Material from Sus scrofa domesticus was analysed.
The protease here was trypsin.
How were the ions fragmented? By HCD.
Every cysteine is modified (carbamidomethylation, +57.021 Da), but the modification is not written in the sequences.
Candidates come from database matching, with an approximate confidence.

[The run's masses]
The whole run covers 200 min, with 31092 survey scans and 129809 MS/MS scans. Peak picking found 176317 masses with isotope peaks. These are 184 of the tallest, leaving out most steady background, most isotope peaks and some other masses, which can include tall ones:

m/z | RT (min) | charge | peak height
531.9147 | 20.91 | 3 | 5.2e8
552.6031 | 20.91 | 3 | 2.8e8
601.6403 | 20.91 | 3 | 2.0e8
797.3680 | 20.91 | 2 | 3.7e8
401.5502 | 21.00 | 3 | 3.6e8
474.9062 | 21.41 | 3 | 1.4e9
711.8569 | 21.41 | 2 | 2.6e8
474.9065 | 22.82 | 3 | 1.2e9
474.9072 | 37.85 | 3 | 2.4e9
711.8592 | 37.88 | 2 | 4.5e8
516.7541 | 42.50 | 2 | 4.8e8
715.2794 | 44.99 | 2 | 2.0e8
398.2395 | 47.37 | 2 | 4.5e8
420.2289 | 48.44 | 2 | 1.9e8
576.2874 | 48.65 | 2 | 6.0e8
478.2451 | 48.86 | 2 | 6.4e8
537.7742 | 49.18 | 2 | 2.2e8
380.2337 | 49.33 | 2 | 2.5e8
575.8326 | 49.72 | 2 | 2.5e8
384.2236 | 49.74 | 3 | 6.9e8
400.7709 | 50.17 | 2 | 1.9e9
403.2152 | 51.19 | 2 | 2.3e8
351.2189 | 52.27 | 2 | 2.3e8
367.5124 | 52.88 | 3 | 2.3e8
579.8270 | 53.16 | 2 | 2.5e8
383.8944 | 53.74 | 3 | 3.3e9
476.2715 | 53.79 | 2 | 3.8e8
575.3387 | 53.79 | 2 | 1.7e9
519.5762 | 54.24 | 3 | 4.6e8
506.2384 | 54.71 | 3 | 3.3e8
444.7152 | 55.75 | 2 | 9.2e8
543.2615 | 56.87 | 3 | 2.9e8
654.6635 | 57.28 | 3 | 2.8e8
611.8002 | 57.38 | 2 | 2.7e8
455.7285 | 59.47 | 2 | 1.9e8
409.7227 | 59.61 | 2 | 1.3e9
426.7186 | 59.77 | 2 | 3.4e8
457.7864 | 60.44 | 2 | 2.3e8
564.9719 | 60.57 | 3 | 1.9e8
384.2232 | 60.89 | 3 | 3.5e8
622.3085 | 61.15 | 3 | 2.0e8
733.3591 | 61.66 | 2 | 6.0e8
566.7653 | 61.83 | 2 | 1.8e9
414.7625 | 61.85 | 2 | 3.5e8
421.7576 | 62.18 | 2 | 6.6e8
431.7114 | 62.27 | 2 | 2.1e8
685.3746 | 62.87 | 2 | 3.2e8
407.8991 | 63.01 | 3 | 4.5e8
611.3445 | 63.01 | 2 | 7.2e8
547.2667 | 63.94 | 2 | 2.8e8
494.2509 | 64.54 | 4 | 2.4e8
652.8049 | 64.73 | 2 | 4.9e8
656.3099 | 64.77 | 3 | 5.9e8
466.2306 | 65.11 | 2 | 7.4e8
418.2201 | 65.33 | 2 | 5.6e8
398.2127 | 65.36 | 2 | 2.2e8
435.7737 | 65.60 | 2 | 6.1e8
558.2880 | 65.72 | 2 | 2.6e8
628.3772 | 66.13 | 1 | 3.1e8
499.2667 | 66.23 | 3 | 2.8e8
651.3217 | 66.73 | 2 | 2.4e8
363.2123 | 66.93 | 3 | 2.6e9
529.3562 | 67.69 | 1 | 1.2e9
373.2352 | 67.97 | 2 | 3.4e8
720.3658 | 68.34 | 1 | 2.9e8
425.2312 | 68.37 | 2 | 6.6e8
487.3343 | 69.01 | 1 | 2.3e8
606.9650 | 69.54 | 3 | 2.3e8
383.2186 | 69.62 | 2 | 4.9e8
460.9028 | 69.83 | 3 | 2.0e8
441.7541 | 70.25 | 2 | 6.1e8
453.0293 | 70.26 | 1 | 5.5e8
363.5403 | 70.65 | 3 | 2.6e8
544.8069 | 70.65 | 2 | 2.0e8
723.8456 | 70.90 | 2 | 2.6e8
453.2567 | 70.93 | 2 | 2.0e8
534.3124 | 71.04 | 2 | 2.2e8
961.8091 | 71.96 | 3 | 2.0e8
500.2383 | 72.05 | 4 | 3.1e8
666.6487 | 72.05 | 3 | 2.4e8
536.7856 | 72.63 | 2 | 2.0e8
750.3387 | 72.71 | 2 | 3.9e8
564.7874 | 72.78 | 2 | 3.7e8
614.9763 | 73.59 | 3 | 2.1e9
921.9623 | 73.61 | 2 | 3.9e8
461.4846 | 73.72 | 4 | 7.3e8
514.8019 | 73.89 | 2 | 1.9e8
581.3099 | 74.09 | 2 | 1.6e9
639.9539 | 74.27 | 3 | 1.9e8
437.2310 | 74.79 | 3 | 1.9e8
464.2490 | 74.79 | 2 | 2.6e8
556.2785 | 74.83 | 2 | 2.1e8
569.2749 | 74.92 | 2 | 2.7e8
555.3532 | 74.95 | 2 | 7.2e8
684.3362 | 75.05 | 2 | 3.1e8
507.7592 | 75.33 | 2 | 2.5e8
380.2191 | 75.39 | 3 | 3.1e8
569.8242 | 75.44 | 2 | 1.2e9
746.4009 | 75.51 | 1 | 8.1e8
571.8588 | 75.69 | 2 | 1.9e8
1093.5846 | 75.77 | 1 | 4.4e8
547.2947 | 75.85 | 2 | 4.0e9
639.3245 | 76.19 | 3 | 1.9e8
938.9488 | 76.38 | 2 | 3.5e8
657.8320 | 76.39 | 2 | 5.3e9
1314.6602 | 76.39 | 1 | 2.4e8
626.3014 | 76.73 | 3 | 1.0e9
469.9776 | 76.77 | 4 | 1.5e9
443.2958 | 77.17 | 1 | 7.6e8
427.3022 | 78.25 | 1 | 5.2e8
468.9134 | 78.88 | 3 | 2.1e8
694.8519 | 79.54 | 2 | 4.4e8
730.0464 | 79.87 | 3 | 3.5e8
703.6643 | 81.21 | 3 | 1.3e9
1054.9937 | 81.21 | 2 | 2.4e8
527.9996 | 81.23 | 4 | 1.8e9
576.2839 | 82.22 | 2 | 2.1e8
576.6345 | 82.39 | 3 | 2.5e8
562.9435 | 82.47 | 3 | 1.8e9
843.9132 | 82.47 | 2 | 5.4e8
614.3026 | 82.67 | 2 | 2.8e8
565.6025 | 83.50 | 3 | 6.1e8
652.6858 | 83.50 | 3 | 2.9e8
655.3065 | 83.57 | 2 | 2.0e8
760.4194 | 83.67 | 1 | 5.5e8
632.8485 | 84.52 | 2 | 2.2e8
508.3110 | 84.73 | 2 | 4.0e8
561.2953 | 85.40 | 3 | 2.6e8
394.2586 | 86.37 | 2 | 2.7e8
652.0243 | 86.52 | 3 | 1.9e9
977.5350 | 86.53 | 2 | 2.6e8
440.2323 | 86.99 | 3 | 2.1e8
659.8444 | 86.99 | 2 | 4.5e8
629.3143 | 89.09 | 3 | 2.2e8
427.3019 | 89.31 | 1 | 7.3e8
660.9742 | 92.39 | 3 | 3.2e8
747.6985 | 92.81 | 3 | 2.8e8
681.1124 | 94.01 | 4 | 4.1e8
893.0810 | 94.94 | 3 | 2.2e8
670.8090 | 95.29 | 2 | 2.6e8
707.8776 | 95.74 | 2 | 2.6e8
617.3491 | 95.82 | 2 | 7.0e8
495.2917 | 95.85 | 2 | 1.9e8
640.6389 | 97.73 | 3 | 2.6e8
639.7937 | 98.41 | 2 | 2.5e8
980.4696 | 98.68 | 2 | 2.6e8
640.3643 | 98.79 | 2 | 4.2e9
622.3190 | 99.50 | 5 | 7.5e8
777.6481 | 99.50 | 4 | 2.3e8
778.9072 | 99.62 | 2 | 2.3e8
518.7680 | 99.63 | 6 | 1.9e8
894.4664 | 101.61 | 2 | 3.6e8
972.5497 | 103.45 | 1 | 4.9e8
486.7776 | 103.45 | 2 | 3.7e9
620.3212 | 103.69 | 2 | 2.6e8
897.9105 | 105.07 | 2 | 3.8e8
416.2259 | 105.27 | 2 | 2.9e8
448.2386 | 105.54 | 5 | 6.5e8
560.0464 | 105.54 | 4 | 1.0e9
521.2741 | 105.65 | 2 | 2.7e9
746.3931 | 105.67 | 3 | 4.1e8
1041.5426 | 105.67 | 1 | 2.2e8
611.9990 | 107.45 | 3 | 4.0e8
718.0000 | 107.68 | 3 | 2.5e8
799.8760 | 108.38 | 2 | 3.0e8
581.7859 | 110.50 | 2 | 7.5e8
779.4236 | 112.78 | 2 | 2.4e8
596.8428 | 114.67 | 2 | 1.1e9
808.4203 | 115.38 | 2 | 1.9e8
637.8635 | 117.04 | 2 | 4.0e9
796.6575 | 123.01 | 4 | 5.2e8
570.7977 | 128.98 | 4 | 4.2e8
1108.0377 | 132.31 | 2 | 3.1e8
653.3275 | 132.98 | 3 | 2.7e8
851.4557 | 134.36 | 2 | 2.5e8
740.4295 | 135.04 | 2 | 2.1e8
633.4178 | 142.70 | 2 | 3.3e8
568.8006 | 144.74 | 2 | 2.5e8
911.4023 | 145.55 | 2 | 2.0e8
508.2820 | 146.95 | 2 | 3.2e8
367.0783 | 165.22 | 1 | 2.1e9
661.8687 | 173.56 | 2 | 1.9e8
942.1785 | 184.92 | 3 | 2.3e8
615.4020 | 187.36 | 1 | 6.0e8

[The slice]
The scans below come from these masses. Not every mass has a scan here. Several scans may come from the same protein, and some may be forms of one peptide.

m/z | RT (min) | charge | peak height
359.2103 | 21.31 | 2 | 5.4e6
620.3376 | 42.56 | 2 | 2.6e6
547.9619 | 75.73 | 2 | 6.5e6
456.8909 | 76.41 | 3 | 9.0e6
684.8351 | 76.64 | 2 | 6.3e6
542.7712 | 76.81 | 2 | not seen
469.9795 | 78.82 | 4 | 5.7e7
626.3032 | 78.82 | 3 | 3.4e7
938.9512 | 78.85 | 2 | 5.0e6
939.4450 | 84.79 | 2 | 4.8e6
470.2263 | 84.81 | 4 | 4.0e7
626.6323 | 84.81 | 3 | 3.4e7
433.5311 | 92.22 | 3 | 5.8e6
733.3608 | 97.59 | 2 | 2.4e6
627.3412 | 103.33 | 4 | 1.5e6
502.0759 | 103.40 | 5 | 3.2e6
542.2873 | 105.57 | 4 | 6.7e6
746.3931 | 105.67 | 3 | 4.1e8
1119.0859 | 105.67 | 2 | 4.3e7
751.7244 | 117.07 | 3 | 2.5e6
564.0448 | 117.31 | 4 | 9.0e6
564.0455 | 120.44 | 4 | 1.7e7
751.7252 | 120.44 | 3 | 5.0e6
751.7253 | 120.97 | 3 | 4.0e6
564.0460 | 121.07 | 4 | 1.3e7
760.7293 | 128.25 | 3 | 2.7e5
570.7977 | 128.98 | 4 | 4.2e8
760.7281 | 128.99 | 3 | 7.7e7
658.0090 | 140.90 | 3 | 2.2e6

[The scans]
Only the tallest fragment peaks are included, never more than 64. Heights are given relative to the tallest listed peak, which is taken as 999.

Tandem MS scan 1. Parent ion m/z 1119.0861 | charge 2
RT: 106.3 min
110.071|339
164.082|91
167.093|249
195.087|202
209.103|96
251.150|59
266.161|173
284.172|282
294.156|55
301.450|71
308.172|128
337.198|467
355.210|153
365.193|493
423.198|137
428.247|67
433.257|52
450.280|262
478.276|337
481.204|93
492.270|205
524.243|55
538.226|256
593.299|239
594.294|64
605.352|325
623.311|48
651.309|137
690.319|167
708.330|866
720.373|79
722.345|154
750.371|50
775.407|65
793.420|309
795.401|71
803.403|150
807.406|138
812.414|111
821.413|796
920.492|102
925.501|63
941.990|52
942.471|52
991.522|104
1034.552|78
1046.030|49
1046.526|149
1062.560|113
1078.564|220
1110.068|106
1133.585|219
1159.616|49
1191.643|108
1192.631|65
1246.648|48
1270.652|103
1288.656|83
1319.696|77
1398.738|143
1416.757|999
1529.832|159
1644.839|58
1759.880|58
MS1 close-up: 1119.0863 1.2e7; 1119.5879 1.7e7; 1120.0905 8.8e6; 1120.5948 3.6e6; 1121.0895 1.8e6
Annotation: y2 +HK (284.17); y3 +A (355.21); y4 +H (492.27); y5 +L (605.35); y6 +D (720.37); y7 +S (807.41); y8 +L (920.49); y9 +A (991.52); y10 +S (1078.56); y11 +L (1191.64); y13 +GA (1319.70); y14 +P (1416.76); y15 +L (1529.83); y16 +D (1644.84); y17 +D (1759.88); b4 (365.19); b5 +L (478.28); b6 +D (593.30); b7 +D (708.33); b8 +L (821.41); b11 +PGA (1046.53); b12 +L (1159.62); b13 +S (1246.65); b19^2 (941.99); b21^2 +AH (1046.03); y2-H2O (266.16); y3-H2O (337.20); y14-H2O (1398.74); b7-H2O (690.32); b8-H2O (803.40); a5 (450.28); a8 (793.42); precursor-H2O^2 (1110.07); internal GH-CO (167.09); internal GH (195.09); internal HA (209.10); internal HL (251.15); internal VGH (294.16); internal GHL (308.17); internal GHLD (423.20); internal HLDD (481.20); imm(H) (110.07)
Peptide call: AVGHLDDLPGALSALSDLHAHK [0.99]

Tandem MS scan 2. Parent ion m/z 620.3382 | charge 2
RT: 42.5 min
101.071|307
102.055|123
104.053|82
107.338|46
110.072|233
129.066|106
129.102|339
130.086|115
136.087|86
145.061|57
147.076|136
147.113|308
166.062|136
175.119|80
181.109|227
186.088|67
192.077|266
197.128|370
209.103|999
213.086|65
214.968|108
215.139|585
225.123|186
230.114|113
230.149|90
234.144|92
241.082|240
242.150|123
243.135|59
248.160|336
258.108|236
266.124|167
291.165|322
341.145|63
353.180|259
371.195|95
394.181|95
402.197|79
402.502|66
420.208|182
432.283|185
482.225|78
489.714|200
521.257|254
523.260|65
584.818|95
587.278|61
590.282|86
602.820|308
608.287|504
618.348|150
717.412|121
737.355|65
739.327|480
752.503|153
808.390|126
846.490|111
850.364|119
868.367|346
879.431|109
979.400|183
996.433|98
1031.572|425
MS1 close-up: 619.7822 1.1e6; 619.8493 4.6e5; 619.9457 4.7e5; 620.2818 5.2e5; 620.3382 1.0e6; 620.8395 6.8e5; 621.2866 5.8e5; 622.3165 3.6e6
Annotation: no ion series assigned
Peptide call: no reliable match

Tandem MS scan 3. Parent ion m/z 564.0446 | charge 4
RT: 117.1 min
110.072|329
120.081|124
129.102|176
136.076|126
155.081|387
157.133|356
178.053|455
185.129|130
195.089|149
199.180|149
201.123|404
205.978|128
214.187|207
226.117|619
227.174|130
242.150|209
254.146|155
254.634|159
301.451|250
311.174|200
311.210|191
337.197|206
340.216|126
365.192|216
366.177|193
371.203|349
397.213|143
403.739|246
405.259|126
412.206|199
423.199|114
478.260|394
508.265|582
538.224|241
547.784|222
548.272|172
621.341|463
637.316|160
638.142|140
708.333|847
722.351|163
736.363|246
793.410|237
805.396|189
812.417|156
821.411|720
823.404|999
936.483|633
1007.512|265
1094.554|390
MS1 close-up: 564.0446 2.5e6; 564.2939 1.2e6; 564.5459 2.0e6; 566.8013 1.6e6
Compared with scan 1, the neutral mass is about 15.99 Da heavier. The peaks in common include that scan's b4, b7 and b8. Shifted by that mass: scan 1's y3 to 371.20, y4 to 508.27, y5 to 621.34, y6 to 736.36, y7 to 823.40.
Annotation: y3 +AH(+15.99)K (371.20); y4 +H (508.27); y4^2 (254.63); y5 +L (621.34); y5^2 (311.17); y6 +D (736.36); y7 +S (823.40); y7^2 (412.21); y8 +L (936.48); y9 +A (1007.51); y10 +S (1094.55); y10^2 (547.78); y14^3 (478.26); b4 (365.19); b7 +LDD (708.33); b8 +L (821.41); y1-H2O (129.10); y7-H2O (805.40); a4 (337.20); internal PG (155.08); internal AL-CO (157.13); internal AL (185.13); internal GH (195.09); internal LS (201.12); internal PGA (226.12); internal GAL (242.15); internal HLD (366.18); internal GHLD (423.20); imm(H) (110.07)
Peptide call: AVGHLDDLPGALSALSDLHAH(+15.99)K [0.65]; AVGHLDDLPGALSALSDLH(+15.99)AHK [0.10]
Positional isomers that this scan does not fully resolve.

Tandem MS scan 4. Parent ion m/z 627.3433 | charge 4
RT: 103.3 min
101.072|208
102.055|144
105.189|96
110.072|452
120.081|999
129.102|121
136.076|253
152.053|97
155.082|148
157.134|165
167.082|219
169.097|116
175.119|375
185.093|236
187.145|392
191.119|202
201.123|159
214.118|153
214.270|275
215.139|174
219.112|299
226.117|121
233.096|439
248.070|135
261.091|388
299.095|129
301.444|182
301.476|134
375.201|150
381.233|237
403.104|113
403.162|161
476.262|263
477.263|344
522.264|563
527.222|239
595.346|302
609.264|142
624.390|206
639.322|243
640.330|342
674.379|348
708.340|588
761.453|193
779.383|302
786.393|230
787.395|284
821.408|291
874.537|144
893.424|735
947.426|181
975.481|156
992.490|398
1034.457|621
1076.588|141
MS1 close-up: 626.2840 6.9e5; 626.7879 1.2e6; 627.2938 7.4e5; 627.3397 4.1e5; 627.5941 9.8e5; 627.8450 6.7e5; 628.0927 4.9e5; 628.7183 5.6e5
Relative to scan 1, this peptide measures about 269.19 Da heavier. Recurring here: that scan's b7 and b8. Shifted by that mass: scan 1's y3 to 624.39 (y5 here), y4 to 761.45 (y6 here), y5 to 874.54 (y7 here), y7 to 1076.59 (y9 here).
Annotation: y1 +R (175.12); y5 (624.39); y6 +H (761.45); y6^2 (381.23); y7 +L (874.54); y9 +SD (1076.59); y10^2 +L (595.35); y12^2 +SA (674.38); b7 (708.34); b8 +L (821.41); b10 +PG (975.48); internal PGA (226.12); imm(H) (110.07)
Peptide call: AVGHLDDLPGALSALSDLHAHKLR [0.90]

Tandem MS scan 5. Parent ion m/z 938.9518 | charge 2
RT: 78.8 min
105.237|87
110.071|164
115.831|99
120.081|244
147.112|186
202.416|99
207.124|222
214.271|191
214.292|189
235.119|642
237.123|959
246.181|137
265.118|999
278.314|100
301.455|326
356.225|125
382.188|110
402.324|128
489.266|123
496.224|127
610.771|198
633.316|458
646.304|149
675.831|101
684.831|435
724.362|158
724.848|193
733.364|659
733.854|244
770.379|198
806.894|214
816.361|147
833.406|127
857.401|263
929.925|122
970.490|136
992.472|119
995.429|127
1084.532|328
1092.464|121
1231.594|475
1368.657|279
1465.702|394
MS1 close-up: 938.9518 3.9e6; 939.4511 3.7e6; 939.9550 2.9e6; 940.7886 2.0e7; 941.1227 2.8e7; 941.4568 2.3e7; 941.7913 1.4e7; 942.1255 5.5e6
Annotation: y1 +K (147.11); y2 +V (246.18); y4 +DQ (489.27); y6 +GS (633.32); y7 +H (770.38); y8 +S (857.40); y9 +L (970.49); y10 +N (1084.53); y11 +F (1231.59); y12 +H (1368.66); y12^2 (684.83); y13 +P (1465.70); y13^2 (733.36); y14^2 +F (806.89); b2 +TY (265.12); b5 +FPH (646.30); b14^2 (816.36); y3-H2O (356.23); y12-H2O^2 (675.83); y13-H2O^2 (724.36); y13-NH3^2 (724.85); a2 (237.12); internal PH-CO (207.12); internal PH (235.12); internal FPH (382.19); imm(H) (110.07); imm(F) (120.08)
Peptide call: TYFPHFNLSHGSDQVK [0.99]

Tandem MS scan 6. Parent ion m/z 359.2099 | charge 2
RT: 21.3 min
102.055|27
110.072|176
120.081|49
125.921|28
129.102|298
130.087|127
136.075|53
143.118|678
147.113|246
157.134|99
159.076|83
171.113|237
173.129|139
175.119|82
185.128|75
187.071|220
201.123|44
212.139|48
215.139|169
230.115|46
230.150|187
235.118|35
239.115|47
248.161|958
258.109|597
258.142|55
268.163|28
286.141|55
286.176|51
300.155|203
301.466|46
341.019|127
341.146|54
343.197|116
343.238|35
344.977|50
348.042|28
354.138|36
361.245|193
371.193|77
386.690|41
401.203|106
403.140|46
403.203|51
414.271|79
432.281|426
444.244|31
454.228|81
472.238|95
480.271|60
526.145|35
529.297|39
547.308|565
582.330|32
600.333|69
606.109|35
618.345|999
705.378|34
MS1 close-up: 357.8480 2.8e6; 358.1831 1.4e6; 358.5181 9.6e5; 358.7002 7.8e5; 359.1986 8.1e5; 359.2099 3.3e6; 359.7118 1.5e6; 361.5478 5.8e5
Annotation: y1 +K (147.11); y2 +T (248.16); y3 +L (361.25); y4 +A (432.28); y5 +D (547.31); y6 +A (618.35); b2 +VA (171.11); b3 +D (286.14); y1-H2O (129.10); y1-NH3 (130.09); y2-H2O (230.15); y3-H2O (343.24); y4-H2O (414.27); y5-H2O (529.30); y6-H2O (600.33); a2 (143.12); a3 (258.14); internal AL-CO (157.13); internal AD-CO (159.08); internal AL (185.13); internal AD (187.07); internal LT (215.14); internal ADA (258.11); internal ALT (286.18); internal DAL (300.16); internal ADAL (371.19); internal DALT (401.20)
Peptide call: VADALTK [0.99]

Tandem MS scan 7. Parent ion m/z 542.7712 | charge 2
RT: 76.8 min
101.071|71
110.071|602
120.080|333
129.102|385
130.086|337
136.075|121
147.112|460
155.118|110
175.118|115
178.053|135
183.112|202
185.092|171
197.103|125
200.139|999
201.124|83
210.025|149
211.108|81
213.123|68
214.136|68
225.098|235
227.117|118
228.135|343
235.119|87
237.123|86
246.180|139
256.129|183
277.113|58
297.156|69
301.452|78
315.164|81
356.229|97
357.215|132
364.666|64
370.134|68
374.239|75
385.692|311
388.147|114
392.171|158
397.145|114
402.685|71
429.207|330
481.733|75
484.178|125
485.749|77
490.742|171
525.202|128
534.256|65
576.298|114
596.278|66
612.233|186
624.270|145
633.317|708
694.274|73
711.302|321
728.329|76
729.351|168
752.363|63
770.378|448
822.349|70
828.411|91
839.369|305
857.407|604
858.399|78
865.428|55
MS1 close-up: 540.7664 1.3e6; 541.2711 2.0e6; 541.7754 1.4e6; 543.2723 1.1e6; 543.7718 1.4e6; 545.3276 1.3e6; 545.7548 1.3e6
Compared with scan 5, this peptide measures about 792.36 Da lighter. Recurring here: that scan's y1, y2, y6, y7 and y8. Shifted by that mass: scan 5's y12 to 576.30 (y5 here).
Annotation: y1 +K (147.11); y2 +V (246.18); y3 +Q (374.24); y5 +SD (576.30); y6 +G (633.32); y7 +H (770.38); y7^2 (385.69); y8 +S (857.41); y8^2 (429.21); y9^2 +L (485.75); b2 +NL (228.14); b3 +S (315.16); b6 +HGS (596.28); b7 +D (711.30); b8 +Q (839.37); y1-H2O (129.10); y1-NH3 (130.09); y3-H2O (356.23); y3-NH3 (357.22); y7-H2O (752.36); b2-NH3 (211.11); b3-H2O (297.16); b7-NH3 (694.27); a2 (200.14); precursor-NH3^2 (534.26); internal LS-H2O (183.11); internal SH-CO (197.10); internal LS (201.12); internal SH (225.10); internal GSDQ (388.15); internal HGSD (397.15); imm(Q) (101.07); imm(H) (110.07)
Peptide call: NLSHGSDQVK [0.99]

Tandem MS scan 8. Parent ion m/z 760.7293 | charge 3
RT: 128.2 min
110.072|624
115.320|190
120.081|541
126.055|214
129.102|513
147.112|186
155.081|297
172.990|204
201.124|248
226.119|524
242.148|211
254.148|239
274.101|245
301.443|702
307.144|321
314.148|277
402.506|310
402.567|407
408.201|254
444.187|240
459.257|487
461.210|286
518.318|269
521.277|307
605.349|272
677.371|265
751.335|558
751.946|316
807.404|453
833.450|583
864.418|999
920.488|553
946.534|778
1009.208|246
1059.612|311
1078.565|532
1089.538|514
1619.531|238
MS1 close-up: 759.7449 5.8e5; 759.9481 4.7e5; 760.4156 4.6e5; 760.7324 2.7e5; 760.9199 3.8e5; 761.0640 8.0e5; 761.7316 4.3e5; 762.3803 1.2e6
Annotation: y1 +K (147.11); y5 (605.35); y7 +SD (807.40); y8 +L (920.49); y10 +SA (1078.57); b4 (408.20); b5 +L (521.28); b7 +DD (751.34); b8 +L (864.42); b11 +PGA (1089.54); y1-H2O (129.10); internal PGA (226.12); internal GAL (242.15); imm(H) (110.07)
Peptide call: (+43.01)-AVGHLDDLPGALSALSDLHAHK [0.25]

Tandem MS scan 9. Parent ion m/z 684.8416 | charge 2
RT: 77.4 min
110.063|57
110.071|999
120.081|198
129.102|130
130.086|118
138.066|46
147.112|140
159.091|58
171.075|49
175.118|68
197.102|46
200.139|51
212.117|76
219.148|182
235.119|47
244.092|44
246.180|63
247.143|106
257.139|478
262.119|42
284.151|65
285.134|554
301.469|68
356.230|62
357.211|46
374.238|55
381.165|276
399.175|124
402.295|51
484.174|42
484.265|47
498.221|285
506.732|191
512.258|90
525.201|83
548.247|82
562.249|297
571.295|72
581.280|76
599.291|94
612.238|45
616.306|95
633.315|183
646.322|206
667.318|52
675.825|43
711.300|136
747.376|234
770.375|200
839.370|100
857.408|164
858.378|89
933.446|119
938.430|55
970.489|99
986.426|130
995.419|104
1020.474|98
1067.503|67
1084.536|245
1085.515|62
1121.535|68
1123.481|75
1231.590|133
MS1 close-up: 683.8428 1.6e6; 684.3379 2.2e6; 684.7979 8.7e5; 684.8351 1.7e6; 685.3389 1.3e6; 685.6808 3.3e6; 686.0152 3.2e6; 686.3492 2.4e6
Relative to scan 7, the neutral mass is about 284.14 Da heavier. The peaks in common include that scan's y1, y2, y3, y6, y7 and y8. Shifted by that mass: scan 7's b3 to 599.29 (b5 here).
Annotation: y1 +K (147.11); y2 +V (246.18); y3 +Q (374.24); y6 +GSD (633.32); y7 +H (770.38); y8 +S (857.41); y9 +L (970.49); y10 +N (1084.54); y11 +F (1231.59); y11^2 (616.31); b2 +HF (285.13); b3 +N (399.18); b4 +L (512.26); b5 +S (599.29); b9 (995.42); b9^2 (498.22); b10 +Q (1123.48); b10^2 (562.25); y1-H2O (129.10); y1-NH3 (130.09); y3-H2O (356.23); y3-NH3 (357.21); y10-NH3 (1067.50); b3-H2O (381.17); b5-H2O (581.28); a2 (257.14); a4 (484.27); a5 (571.30); precursor-H2O^2 (675.83); internal DQ (244.09); internal FN (262.12); imm(H) (110.07); imm(F) (120.08)
Peptide call: HFNLSHGSDQVK [0.90]

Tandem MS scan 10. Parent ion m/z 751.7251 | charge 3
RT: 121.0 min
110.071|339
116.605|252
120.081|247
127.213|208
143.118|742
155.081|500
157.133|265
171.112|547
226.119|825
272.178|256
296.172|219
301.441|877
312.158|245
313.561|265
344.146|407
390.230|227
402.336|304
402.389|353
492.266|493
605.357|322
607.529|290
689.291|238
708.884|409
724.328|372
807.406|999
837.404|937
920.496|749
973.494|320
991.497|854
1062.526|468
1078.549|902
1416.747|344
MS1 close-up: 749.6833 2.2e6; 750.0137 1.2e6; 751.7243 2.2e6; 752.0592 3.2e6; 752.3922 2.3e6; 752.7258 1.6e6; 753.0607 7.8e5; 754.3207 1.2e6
Annotation: y4 (492.27); y5 +L (605.36); y7 +SD (807.41); y8 +L (920.50); y10 +SA (1078.55); y14 (1416.75); y14^2 (708.88); b2 +AV (171.11); b7 (724.33); b8 +L (837.40); b10 +PG (991.50); b11 +A (1062.53); a2 (143.12); internal PG (155.08); internal PGA (226.12); internal LDD (344.15); imm(H) (110.07)
Peptide call: AVGH(+15.99)LDDLPGALSALSDLHAHK [0.35]

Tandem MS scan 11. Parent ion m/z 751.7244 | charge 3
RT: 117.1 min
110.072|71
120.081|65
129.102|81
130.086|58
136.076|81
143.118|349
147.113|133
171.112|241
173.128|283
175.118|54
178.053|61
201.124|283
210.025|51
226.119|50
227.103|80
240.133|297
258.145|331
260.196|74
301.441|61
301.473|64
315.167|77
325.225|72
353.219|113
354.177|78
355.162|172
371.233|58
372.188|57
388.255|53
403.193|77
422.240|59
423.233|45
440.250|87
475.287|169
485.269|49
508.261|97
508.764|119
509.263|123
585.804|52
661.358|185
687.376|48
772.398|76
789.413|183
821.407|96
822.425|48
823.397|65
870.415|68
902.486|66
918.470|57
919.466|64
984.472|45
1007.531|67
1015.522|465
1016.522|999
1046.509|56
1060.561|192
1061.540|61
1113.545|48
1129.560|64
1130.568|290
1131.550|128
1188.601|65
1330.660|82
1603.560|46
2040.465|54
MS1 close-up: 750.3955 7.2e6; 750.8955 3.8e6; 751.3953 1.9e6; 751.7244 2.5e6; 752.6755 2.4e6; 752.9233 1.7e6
Annotation: y1 +K (147.11); y4 +HAH(+15.99) (508.26); y7 +SDL (823.40); y9 +AL (1007.53); b2 +AV (171.11); b8 (821.41); b9 +P (918.47); b11 +GA (1046.51); y1-H2O (129.10); y1-NH3 (130.09); y3-NH3 (354.18); y8-NH3 (919.47); y16-NH3^2 (822.43); a2 (143.12); imm(H) (110.07)
Peptide call: AVGHLDDLPGALSALSDLHAH(+15.99)K [0.25]; AVGHLDDLPGALSALSDLH(+15.99)AHK [0.15]
Positional isomers that this scan does not fully resolve.

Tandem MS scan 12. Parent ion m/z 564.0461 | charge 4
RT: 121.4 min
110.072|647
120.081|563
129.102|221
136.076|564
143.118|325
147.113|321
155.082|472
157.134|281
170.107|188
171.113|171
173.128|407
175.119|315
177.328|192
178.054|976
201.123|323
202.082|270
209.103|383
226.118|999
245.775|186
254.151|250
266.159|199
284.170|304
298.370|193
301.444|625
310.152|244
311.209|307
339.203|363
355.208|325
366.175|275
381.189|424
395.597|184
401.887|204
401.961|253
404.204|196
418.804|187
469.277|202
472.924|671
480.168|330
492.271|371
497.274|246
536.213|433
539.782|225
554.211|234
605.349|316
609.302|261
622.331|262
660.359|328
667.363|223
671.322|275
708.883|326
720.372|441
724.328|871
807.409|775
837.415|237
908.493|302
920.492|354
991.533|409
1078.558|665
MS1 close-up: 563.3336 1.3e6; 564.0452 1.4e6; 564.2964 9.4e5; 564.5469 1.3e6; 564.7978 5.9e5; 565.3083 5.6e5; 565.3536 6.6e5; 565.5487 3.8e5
Against scan 1, this peptide measures about 16.00 Da heavier. Recurring here: that scan's y3, y4, y5, y6, y7, y8, y9 and y10. Moved by the same mass: scan 1's b4 to 381.19, b6 to 609.30, b7 to 724.33, b8 to 837.42.
Annotation: y1 +K (147.11); y2 +H (284.17); y3 +A (355.21); y4 +H (492.27); y5 +L (605.35); y6 +D (720.37); y7 +S (807.41); y7^2 (404.20); y8 +L (920.49); y9 +A (991.53); y10 +S (1078.56); y10^2 (539.78); y13^2 +GAL (660.36); y14^2 +P (708.88); y14^3 (472.92); b2 +AV (171.11); b4 +GH(+15.99) (381.19); b6 +LD (609.30); b7 +D (724.33); b8 +L (837.42); y1-H2O (129.10); y2-H2O (266.16); a2 (143.12); internal PG (155.08); internal LS-CO (173.13); internal LS (201.12); internal HA (209.10); internal PGA (226.12); internal VGH(+15.99) (310.15); internal LPGA (339.20); internal DLH (366.18); internal PGALSA (497.27); imm(H) (110.07)
Peptide call: AVGH(+15.99)LDDLPGALSALSDLHAHK [0.70]

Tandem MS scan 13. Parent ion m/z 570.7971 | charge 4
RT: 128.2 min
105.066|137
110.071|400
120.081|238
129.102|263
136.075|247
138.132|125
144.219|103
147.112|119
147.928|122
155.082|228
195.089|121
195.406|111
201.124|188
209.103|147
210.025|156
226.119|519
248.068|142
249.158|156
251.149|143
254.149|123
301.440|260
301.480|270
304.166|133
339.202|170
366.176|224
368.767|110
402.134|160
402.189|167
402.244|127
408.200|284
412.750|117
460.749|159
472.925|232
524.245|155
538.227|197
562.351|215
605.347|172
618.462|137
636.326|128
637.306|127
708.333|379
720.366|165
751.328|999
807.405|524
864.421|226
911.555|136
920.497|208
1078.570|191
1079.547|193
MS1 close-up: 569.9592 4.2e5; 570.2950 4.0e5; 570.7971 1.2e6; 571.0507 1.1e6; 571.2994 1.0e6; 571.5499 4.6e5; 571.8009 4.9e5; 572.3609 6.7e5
Annotation: y1 +K (147.11); y5 (605.35); y6 +D (720.37); y7 +S (807.41); y8 +L (920.50); y8^2 (460.75); y10 +SA (1078.57); y14^3 (472.93); b4 (408.20); b7 +LDD (751.33); b8 +L (864.42); y1-H2O (129.10); b13-H2O^2 (636.33); internal PGA (226.12); internal LPGA (339.20); internal HLD (366.18); imm(H) (110.07)
Peptide call: (+43.01)-AVGHLDDLPGALSALSDLHAHK [0.30]

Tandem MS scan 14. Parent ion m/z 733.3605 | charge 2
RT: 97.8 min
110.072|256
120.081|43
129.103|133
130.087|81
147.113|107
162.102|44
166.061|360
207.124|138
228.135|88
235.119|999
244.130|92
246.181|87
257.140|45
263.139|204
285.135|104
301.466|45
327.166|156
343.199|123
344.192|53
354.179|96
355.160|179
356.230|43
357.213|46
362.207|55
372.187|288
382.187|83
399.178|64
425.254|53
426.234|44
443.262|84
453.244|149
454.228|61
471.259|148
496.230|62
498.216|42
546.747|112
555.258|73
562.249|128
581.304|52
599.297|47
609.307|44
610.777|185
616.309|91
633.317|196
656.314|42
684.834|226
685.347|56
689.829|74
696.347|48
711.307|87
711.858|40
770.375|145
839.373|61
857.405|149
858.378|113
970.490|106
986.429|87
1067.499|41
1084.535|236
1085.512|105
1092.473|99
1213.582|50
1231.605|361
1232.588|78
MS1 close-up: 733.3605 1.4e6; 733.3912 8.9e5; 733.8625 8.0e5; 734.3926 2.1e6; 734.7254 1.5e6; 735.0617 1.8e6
Compared with scan 9, this peptide measures about 97.04 Da heavier. Shared peaks include that scan's y2, y6, y7, y8, y9, y10, y11 and y11^2. Moved by the same mass, divided by the ion's charge: scan 9's b4 to 609.31 (b5 here), b9 to 1092.47 (b10 here), b9^2 to 546.75 (b10^2 here), b10^2 to 610.78 (b11^2 here).
Annotation: y1 +K (147.11); y2 +V (246.18); y6 (633.32); y7 +H (770.38); y8 +S (857.41); y9 +L (970.49); y10 +N (1084.54); y11 +F (1231.61); y11^2 (616.31); y12^2 +H (684.83); b2 +PH (235.12); b3 +F (382.19); b4 +N (496.23); b5 +L (609.31); b6 +S (696.35); b10 (1092.47); b10^2 (546.75); b11^2 +Q (610.78); y1-H2O (129.10); y1-NH3 (130.09); y3-H2O (356.23); y3-NH3 (357.21); y4-H2O (471.26); y10-NH3 (1067.50); y11-H2O (1213.58); a2 (207.12); internal NL (228.14); internal HF-CO (257.14); internal HF (285.14); internal HFN (399.18); imm(H) (110.07); imm(F) (120.08)
Peptide call: PHFNLSHGSDQVK [0.99]

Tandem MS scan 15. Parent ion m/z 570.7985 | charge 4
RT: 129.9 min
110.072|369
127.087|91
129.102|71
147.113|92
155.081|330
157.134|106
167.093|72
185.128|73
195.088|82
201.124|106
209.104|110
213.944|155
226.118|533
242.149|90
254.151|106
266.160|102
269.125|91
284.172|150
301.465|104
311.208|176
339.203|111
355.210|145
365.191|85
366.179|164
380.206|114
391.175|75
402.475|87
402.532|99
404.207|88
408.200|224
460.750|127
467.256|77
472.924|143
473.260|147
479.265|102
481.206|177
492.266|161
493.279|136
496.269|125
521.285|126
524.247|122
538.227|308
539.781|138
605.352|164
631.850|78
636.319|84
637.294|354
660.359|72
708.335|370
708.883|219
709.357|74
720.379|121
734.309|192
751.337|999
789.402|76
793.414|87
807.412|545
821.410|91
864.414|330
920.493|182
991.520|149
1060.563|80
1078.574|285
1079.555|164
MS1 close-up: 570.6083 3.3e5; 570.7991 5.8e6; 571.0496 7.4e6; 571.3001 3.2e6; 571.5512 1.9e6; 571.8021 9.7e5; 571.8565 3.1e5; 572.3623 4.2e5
Relative to scan 1, this peptide measures about 43.01 Da heavier. Recurring here: that scan's y3, y4, y5, y6, y7, y8, y9 and y10. Moved by the same mass: scan 1's b4 to 408.20, b5 to 521.29, b6 to 636.32, b7 to 751.34, b8 to 864.41.
Annotation: y1 +K (147.11); y2 +H (284.17); y3 +A (355.21); y4 +H (492.27); y5 +L (605.35); y6 +D (720.38); y7 +S (807.41); y7^2 (404.21); y8 +L (920.49); y8^2 (460.75); y9 +A (991.52); y9^2 (496.27); y10 +S (1078.57); y10^2 (539.78); y12^2 +AL (631.85); y13^2 +G (660.36); y14^2 +P (708.88); y14^3 (472.92); b4 (408.20); b5 +L (521.29); b6 +D (636.32); b7 +D (751.34); b8 +L (864.41); y1-H2O (129.10); y2-H2O (266.16); y7-H2O (789.40); y10-H2O (1060.56); a4 (380.21); internal PG-CO (127.09); internal PG (155.08); internal AL-CO (157.13); internal GH-CO (167.09); internal AL (185.13); internal GH (195.09); internal LS (201.12); internal HA (209.10); internal PGA (226.12); internal GAL (242.15); internal LPGA (339.20); internal HLD (366.18); internal HLDD (481.21); imm(H) (110.07); y14^3 iso1 (473.26)
Peptide call: (+43.01)-AVGHLDDLPGALSALSDLHAHK [0.85]

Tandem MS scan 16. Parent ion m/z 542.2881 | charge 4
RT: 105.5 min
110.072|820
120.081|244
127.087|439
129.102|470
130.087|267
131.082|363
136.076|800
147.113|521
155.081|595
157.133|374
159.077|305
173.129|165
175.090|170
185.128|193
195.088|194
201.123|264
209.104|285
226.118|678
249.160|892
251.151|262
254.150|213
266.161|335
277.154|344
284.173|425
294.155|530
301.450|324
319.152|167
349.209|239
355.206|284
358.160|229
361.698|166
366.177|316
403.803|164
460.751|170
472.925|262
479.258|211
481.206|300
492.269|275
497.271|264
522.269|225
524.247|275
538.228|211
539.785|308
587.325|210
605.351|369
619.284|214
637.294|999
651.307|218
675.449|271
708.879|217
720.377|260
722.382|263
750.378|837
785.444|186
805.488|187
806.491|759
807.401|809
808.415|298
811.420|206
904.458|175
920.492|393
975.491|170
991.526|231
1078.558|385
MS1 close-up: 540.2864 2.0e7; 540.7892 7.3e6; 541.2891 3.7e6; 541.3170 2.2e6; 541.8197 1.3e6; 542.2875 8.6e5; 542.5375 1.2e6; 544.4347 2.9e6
Relative to scan 1, the neutral mass is about 71.03 Da lighter. The peaks in common include that scan's y3, y4, y5, y6, y7, y8, y9 and y10. Moved by the same mass: scan 1's b4 to 294.16 (b3 here), b6 to 522.27 (b5 here), b7 to 637.29 (b6 here), b8 to 750.38 (b7 here), b11 to 975.49 (b10 here).
Annotation: y1 +K (147.11); y2 +H (284.17); y3 +A (355.21); y4 +H (492.27); y5 +L (605.35); y6 +D (720.38); y7 +S (807.40); y8 +L (920.49); y8^2 (460.75); y9 +A (991.53); y10 +S (1078.56); y10^2 (539.79); y14^2 (708.88); y14^3 (472.93); b3 +VGH (294.16); b5 +LD (522.27); b6 +D (637.29); b6^2 (319.15); b7 +L (750.38); b9 +PG (904.46); b10 +A (975.49); y1-NH3 (130.09); y11-H2O^2 (587.33); b6-H2O (619.28); a2 (129.10); a3 (266.16); a7 (722.38); internal PG-CO (127.09); internal SA-CO (131.08); internal PG (155.08); internal AL-CO (157.13); internal SA (159.08); internal LS-CO (173.13); internal AL (185.13); internal GH (195.09); internal LS (201.12); internal HA (209.10); internal PGA (226.12); internal HL (251.15); internal HLD (366.18); internal HLDD (481.21); internal PGALSA (497.27); imm(H) (110.07)
Peptide call: VGHLDDLPGALSALSDLHAHK [0.99]

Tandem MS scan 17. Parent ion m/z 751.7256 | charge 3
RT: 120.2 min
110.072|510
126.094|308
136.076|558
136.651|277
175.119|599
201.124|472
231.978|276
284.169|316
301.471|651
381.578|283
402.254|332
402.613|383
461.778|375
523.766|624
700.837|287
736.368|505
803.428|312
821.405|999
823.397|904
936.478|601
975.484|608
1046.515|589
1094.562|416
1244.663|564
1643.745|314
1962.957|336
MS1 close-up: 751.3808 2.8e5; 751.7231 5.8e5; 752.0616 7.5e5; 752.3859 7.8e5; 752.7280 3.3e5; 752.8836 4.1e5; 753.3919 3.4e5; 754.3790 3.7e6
Annotation: y2 +HK (284.17); y6 (736.37); y7 +S (823.40); y8 +L (936.48); y10 +SA (1094.56); b8 (821.41); b10 +PG (975.48); b11 +A (1046.52); b11^2 (523.77); imm(H) (110.07)
Peptide call: AVGHLDDLPGALSALSDLH(+15.99)AHK [0.35]

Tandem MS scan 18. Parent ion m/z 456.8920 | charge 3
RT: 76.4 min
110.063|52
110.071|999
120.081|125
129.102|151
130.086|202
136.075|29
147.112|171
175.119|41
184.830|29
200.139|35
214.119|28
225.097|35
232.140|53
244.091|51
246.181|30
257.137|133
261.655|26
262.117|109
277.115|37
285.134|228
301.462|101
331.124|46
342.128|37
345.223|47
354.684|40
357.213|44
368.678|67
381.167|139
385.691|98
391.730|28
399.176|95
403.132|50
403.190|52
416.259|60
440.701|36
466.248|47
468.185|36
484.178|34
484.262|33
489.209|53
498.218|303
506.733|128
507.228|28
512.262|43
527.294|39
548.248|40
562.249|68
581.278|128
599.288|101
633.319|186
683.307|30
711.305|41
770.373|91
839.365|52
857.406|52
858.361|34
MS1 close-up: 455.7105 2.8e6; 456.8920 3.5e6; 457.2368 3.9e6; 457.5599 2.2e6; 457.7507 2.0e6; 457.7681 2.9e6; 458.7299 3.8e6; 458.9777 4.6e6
The same neutral mass as scan 9, at another charge. Recurring here: scan 9's b5, b9^2, b10^2, y1, y2, y6, y7 and y8.
Annotation: y1 +K (147.11); y2 +V (246.18); y6 (633.32); y7 +H (770.37); y7^2 (385.69); y8 +S (857.41); b2 +HF (285.13); b3 +N (399.18); b4 +L (512.26); b5 +S (599.29); b6^2 +H (368.68); b8^2 +GS (440.70); b9^2 +D (498.22); b10^2 +Q (562.25); y1-H2O (129.10); y1-NH3 (130.09); y3-NH3 (357.21); b3-H2O (381.17); b5-H2O (581.28); b9-H2O^2 (489.21); a2 (257.14); a4 (484.26); internal SH (225.10); internal DQ (244.09); internal FN (262.12); internal SDQ (331.12); imm(H) (110.07); imm(F) (120.08)
Peptide call: HFNLSHGSDQVK [0.99]

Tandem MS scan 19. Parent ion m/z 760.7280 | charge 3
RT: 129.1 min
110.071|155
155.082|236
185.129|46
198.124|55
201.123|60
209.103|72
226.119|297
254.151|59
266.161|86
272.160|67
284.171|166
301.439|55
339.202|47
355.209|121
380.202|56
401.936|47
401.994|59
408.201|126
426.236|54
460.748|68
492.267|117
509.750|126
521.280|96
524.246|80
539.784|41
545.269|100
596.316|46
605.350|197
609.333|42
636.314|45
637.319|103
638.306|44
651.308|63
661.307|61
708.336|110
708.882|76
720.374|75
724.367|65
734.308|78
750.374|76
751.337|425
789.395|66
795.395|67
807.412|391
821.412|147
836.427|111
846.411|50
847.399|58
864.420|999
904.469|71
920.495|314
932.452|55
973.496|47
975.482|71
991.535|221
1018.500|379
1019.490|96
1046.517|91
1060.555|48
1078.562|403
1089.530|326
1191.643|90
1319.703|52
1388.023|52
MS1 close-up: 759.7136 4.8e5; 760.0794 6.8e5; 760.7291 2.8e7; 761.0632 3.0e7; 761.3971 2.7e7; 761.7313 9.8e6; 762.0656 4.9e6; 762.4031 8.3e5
The same neutral mass as scan 15, in a different charge state. Shared peaks include that scan's y6, y7, y8, y8^2, y9, y10, y10^2 and y14^2.
Annotation: y2 +HK (284.17); y3 +A (355.21); y4 +H (492.27); y5 +L (605.35); y6 +D (720.37); y7 +S (807.41); y8 +L (920.50); y8^2 (460.75); y9 +A (991.54); y10 +S (1078.56); y10^2 (539.78); y11 +L (1191.64); y13 +GA (1319.70); y14^2 +P (708.88); b4 (408.20); b5 +L (521.28); b6 +D (636.31); b7 +D (751.34); b8 +L (864.42); b10 +PG (1018.50); b10^2 (509.75); b11 +A (1089.53); b11^2 (545.27); y2-H2O (266.16); y7-H2O (789.40); y10-H2O (1060.56); b8-H2O (846.41); a4 (380.20); a8 (836.43); internal PG (155.08); internal AL (185.13); internal LS (201.12); internal HA (209.10); internal PGA (226.12); internal ALS-H2O (254.15); internal ALS (272.16); internal LPGA (339.20); internal PGALS (426.24); imm(H) (110.07)
Peptide call: (+43.01)-AVGHLDDLPGALSALSDLHAHK [0.85]

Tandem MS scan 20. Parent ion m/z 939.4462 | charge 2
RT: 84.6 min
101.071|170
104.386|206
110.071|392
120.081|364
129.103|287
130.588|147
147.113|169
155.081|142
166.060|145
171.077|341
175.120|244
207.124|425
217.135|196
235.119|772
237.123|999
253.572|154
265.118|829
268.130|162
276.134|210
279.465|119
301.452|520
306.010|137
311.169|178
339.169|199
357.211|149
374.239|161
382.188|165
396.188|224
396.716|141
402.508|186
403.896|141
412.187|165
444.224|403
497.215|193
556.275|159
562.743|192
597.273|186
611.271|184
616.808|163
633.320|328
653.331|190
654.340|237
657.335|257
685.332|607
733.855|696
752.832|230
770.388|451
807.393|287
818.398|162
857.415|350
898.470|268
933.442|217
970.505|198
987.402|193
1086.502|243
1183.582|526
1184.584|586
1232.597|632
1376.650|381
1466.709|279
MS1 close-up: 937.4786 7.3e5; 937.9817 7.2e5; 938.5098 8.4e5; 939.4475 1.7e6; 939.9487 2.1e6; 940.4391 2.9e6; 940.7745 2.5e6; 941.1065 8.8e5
Relative to scan 5, this peptide measures about 0.99 Da heavier. The peaks in common include scan 5's b2, y1, y6, y7, y8 and y9. Moved by the same mass, divided by the ion's charge: scan 5's y11 to 1232.60, y12^2 to 685.33, y13 to 1466.71, y13^2 to 733.86, y14^2 to 807.39.
Annotation: y1 +K (147.11); y3 +QV (374.24); y6 +GSD (633.32); y7 +H (770.39); y8 +S (857.42); y9 +L (970.51); y11 +FN(+0.98) (1232.60); y11^2 (616.81); y12^2 +H (685.33); y13 +P (1466.71); y13^2 (733.86); y14^2 +F (807.39); b2 +TY (265.12); b3 +F (412.19); b13^2 (752.83); y1-H2O (129.10); y3-NH3 (357.21); a2 (237.12); internal PH-CO (207.12); internal PH (235.12); internal FPH (382.19); internal PHFN(+0.98) (497.22); imm(Q) (101.07); imm(H) (110.07); imm(F) (120.08)
Peptide call: TYFPHFN(+0.98)LSHGSDQVK [0.95]

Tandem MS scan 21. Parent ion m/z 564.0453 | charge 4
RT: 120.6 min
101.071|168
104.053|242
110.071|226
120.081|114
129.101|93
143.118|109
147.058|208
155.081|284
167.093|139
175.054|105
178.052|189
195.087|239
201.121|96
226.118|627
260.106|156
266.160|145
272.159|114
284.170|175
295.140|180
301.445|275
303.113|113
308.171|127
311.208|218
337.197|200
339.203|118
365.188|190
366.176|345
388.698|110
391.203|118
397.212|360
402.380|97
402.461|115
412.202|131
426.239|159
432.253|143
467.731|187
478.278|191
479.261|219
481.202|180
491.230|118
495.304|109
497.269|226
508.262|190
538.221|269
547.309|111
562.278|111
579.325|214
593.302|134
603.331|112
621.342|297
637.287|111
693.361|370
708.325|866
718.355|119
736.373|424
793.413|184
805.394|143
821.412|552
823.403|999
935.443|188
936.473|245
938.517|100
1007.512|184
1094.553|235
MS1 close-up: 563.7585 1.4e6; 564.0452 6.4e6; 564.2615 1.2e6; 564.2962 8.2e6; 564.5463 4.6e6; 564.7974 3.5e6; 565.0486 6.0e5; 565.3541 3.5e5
Relative to scan 1, the neutral mass is about 15.99 Da heavier. Shared peaks include that scan's b4, b5, b6, b7, b8 and y2. Shifted by that mass: that scan's y4 to 508.26, y5 to 621.34, y6 to 736.37, y7 to 823.40, y8 to 936.47.
Annotation: y2 +HK (284.17); y4 +H(+15.99)A (508.26); y5 +L (621.34); y6 +D (736.37); y7 +S (823.40); y7^2 (412.20); y8 +L (936.47); y9 +A (1007.51); y10 +S (1094.55); b4 (365.19); b5 +L (478.28); b6 +D (593.30); b7 +D (708.33); b8 +L (821.41); y1-H2O (129.10); y2-H2O (266.16); y3-H2O (337.20); y4-NH3 (491.23); y6-H2O (718.36); y7-H2O (805.39); a2 (143.12); a8 (793.41); internal PGA (226.12); internal ALS (272.16); internal GHL (308.17); internal LPGA (339.20); internal HLD (366.18); internal HLDD (481.20); internal PGALSA (497.27); imm(H) (110.07)
Peptide call: AVGHLDDLPGALSALSDLH(+15.99)AHK [0.70]

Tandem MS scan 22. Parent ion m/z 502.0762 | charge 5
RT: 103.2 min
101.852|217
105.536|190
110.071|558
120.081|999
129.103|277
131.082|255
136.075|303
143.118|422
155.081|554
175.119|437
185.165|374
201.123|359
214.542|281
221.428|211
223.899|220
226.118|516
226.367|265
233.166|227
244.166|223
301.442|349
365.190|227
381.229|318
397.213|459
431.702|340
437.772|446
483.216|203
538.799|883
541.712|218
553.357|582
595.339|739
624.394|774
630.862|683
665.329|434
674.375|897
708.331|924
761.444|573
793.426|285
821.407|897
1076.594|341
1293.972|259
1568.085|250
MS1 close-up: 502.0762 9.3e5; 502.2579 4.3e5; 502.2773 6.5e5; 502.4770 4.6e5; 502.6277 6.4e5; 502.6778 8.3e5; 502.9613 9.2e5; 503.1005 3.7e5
The same neutral mass as scan 4, in a different charge state and at about the same time. Recurring here: scan 4's b8, y1, y5, y6, y6^2, y9, y10^2 and y12^2.
Annotation: y1 +R (175.12); y4 +HKL (553.36); y5 +A (624.39); y6 +H (761.44); y6^2 (381.23); y7^2 +L (437.77); y9 +SD (1076.59); y9^2 (538.80); y10^2 +L (595.34); y11^2 +A (630.86); y12^2 +S (674.38); b4 (365.19); b7 +LDD (708.33); b8 +L (821.41); a2 (143.12); internal PG (155.08); internal LS (201.12); internal PGA (226.12); imm(H) (110.07)
Peptide call: AVGHLDDLPGALSALSDLHAHKLR [0.99]

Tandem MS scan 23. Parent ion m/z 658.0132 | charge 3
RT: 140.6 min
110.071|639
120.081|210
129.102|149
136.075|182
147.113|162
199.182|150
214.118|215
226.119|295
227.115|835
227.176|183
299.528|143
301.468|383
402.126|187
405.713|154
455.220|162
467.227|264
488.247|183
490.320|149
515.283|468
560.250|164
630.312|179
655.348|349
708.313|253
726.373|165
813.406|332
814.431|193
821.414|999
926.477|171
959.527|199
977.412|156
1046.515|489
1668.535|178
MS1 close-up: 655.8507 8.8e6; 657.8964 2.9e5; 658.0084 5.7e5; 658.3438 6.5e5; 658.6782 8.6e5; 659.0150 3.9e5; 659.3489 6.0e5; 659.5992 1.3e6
Relative to scan 1, the neutral mass is about 265.14 Da lighter. Recurring here: that scan's b8 and b11. Moved by the same mass: scan 1's y8 to 655.35 (y6 here), y9 to 726.37 (y7 here), y10 to 813.41 (y8 here).
Annotation: y2 +HA (227.12); y4 +DL (455.22); y6 +LS (655.35); y7 +A (726.37); y8 +S (813.41); y9 +L (926.48); b8 (821.41); b10^2 +PG (488.25); b11 +A (1046.52); internal PGA (226.12); imm(H) (110.07)
Peptide call: AVGHLDDLPGALSALSDLHA [0.90]

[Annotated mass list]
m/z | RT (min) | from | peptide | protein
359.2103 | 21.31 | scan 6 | VADALTK | HBA (or a close relative)
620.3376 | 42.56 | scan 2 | unassigned | -
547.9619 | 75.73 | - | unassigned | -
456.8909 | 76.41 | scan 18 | HFNLSHGSDQVK | HBA (or a close relative)
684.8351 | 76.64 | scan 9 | HFNLSHGSDQVK | HBA (or a close relative)
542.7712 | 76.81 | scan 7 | NLSHGSDQVK | HBA (or a close relative)
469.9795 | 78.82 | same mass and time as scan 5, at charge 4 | TYFPHFNLSHGSDQVK | HBA (or a close relative)
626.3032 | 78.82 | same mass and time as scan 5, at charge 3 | TYFPHFNLSHGSDQVK | HBA (or a close relative)
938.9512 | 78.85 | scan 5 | TYFPHFNLSHGSDQVK | HBA (or a close relative)
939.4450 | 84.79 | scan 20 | TYFPHFN(+0.98)LSHGSDQVK | HBA (or a close relative)
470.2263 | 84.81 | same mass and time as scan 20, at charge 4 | TYFPHFN(+0.98)LSHGSDQVK | HBA (or a close relative)
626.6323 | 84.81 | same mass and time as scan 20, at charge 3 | TYFPHFN(+0.98)LSHGSDQVK | HBA (or a close relative)
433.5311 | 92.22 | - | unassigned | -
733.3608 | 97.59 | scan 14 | PHFNLSHGSDQVK | HBA (or a close relative)
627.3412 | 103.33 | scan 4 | AVGHLDDLPGALSALSDLHAHKLR | HBA (or a close relative)
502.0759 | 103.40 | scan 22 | AVGHLDDLPGALSALSDLHAHKLR | HBA (or a close relative)
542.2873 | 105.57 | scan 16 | VGHLDDLPGALSALSDLHAHK | HBA (or a close relative)
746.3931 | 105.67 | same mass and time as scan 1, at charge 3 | AVGHLDDLPGALSALSDLHAHK | HBA (or a close relative)
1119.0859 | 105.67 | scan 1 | AVGHLDDLPGALSALSDLHAHK | HBA (or a close relative)
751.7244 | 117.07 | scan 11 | AVGHLDDLPGALSALSDLHAH(+15.99)K (only a guess) | HBA (or a close relative), if the peptide is right
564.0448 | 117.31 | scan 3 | AVGHLDDLPGALSALSDLHAH(+15.99)K (uncertain) | HBA (or a close relative), if the peptide is right
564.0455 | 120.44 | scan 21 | AVGHLDDLPGALSALSDLH(+15.99)AHK (uncertain) | HBA (or a close relative), if the peptide is right
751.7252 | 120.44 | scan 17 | AVGHLDDLPGALSALSDLH(+15.99)AHK (only a guess) | HBA (or a close relative), if the peptide is right
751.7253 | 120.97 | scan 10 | AVGH(+15.99)LDDLPGALSALSDLHAHK (only a guess) | HBA (or a close relative), if the peptide is right
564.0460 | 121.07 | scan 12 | AVGH(+15.99)LDDLPGALSALSDLHAHK (uncertain) | HBA (or a close relative), if the peptide is right
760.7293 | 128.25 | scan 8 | (+43.01)-AVGHLDDLPGALSALSDLHAHK (only a guess) | HBA (or a close relative), if the peptide is right
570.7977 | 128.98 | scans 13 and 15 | (+43.01)-AVGHLDDLPGALSALSDLHAHK | HBA (or a close relative)
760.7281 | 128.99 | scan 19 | (+43.01)-AVGHLDDLPGALSALSDLHAHK | HBA (or a close relative)
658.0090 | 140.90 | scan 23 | AVGHLDDLPGALSALSDLHA | HBA (or a close relative)

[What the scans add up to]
- Scans 1, 4, 5, 6, 7, 9, 14, 15, 16, 18, 19, 20, 22 and 23: 9 peptides of Hemoglobin subunit alpha (HBA, P01965). These scans cover residues 41-56 and 62-92 of its 141 residues. Scans 3, 8, 10, 11, 12, 13, 17 and 21 may belong here too.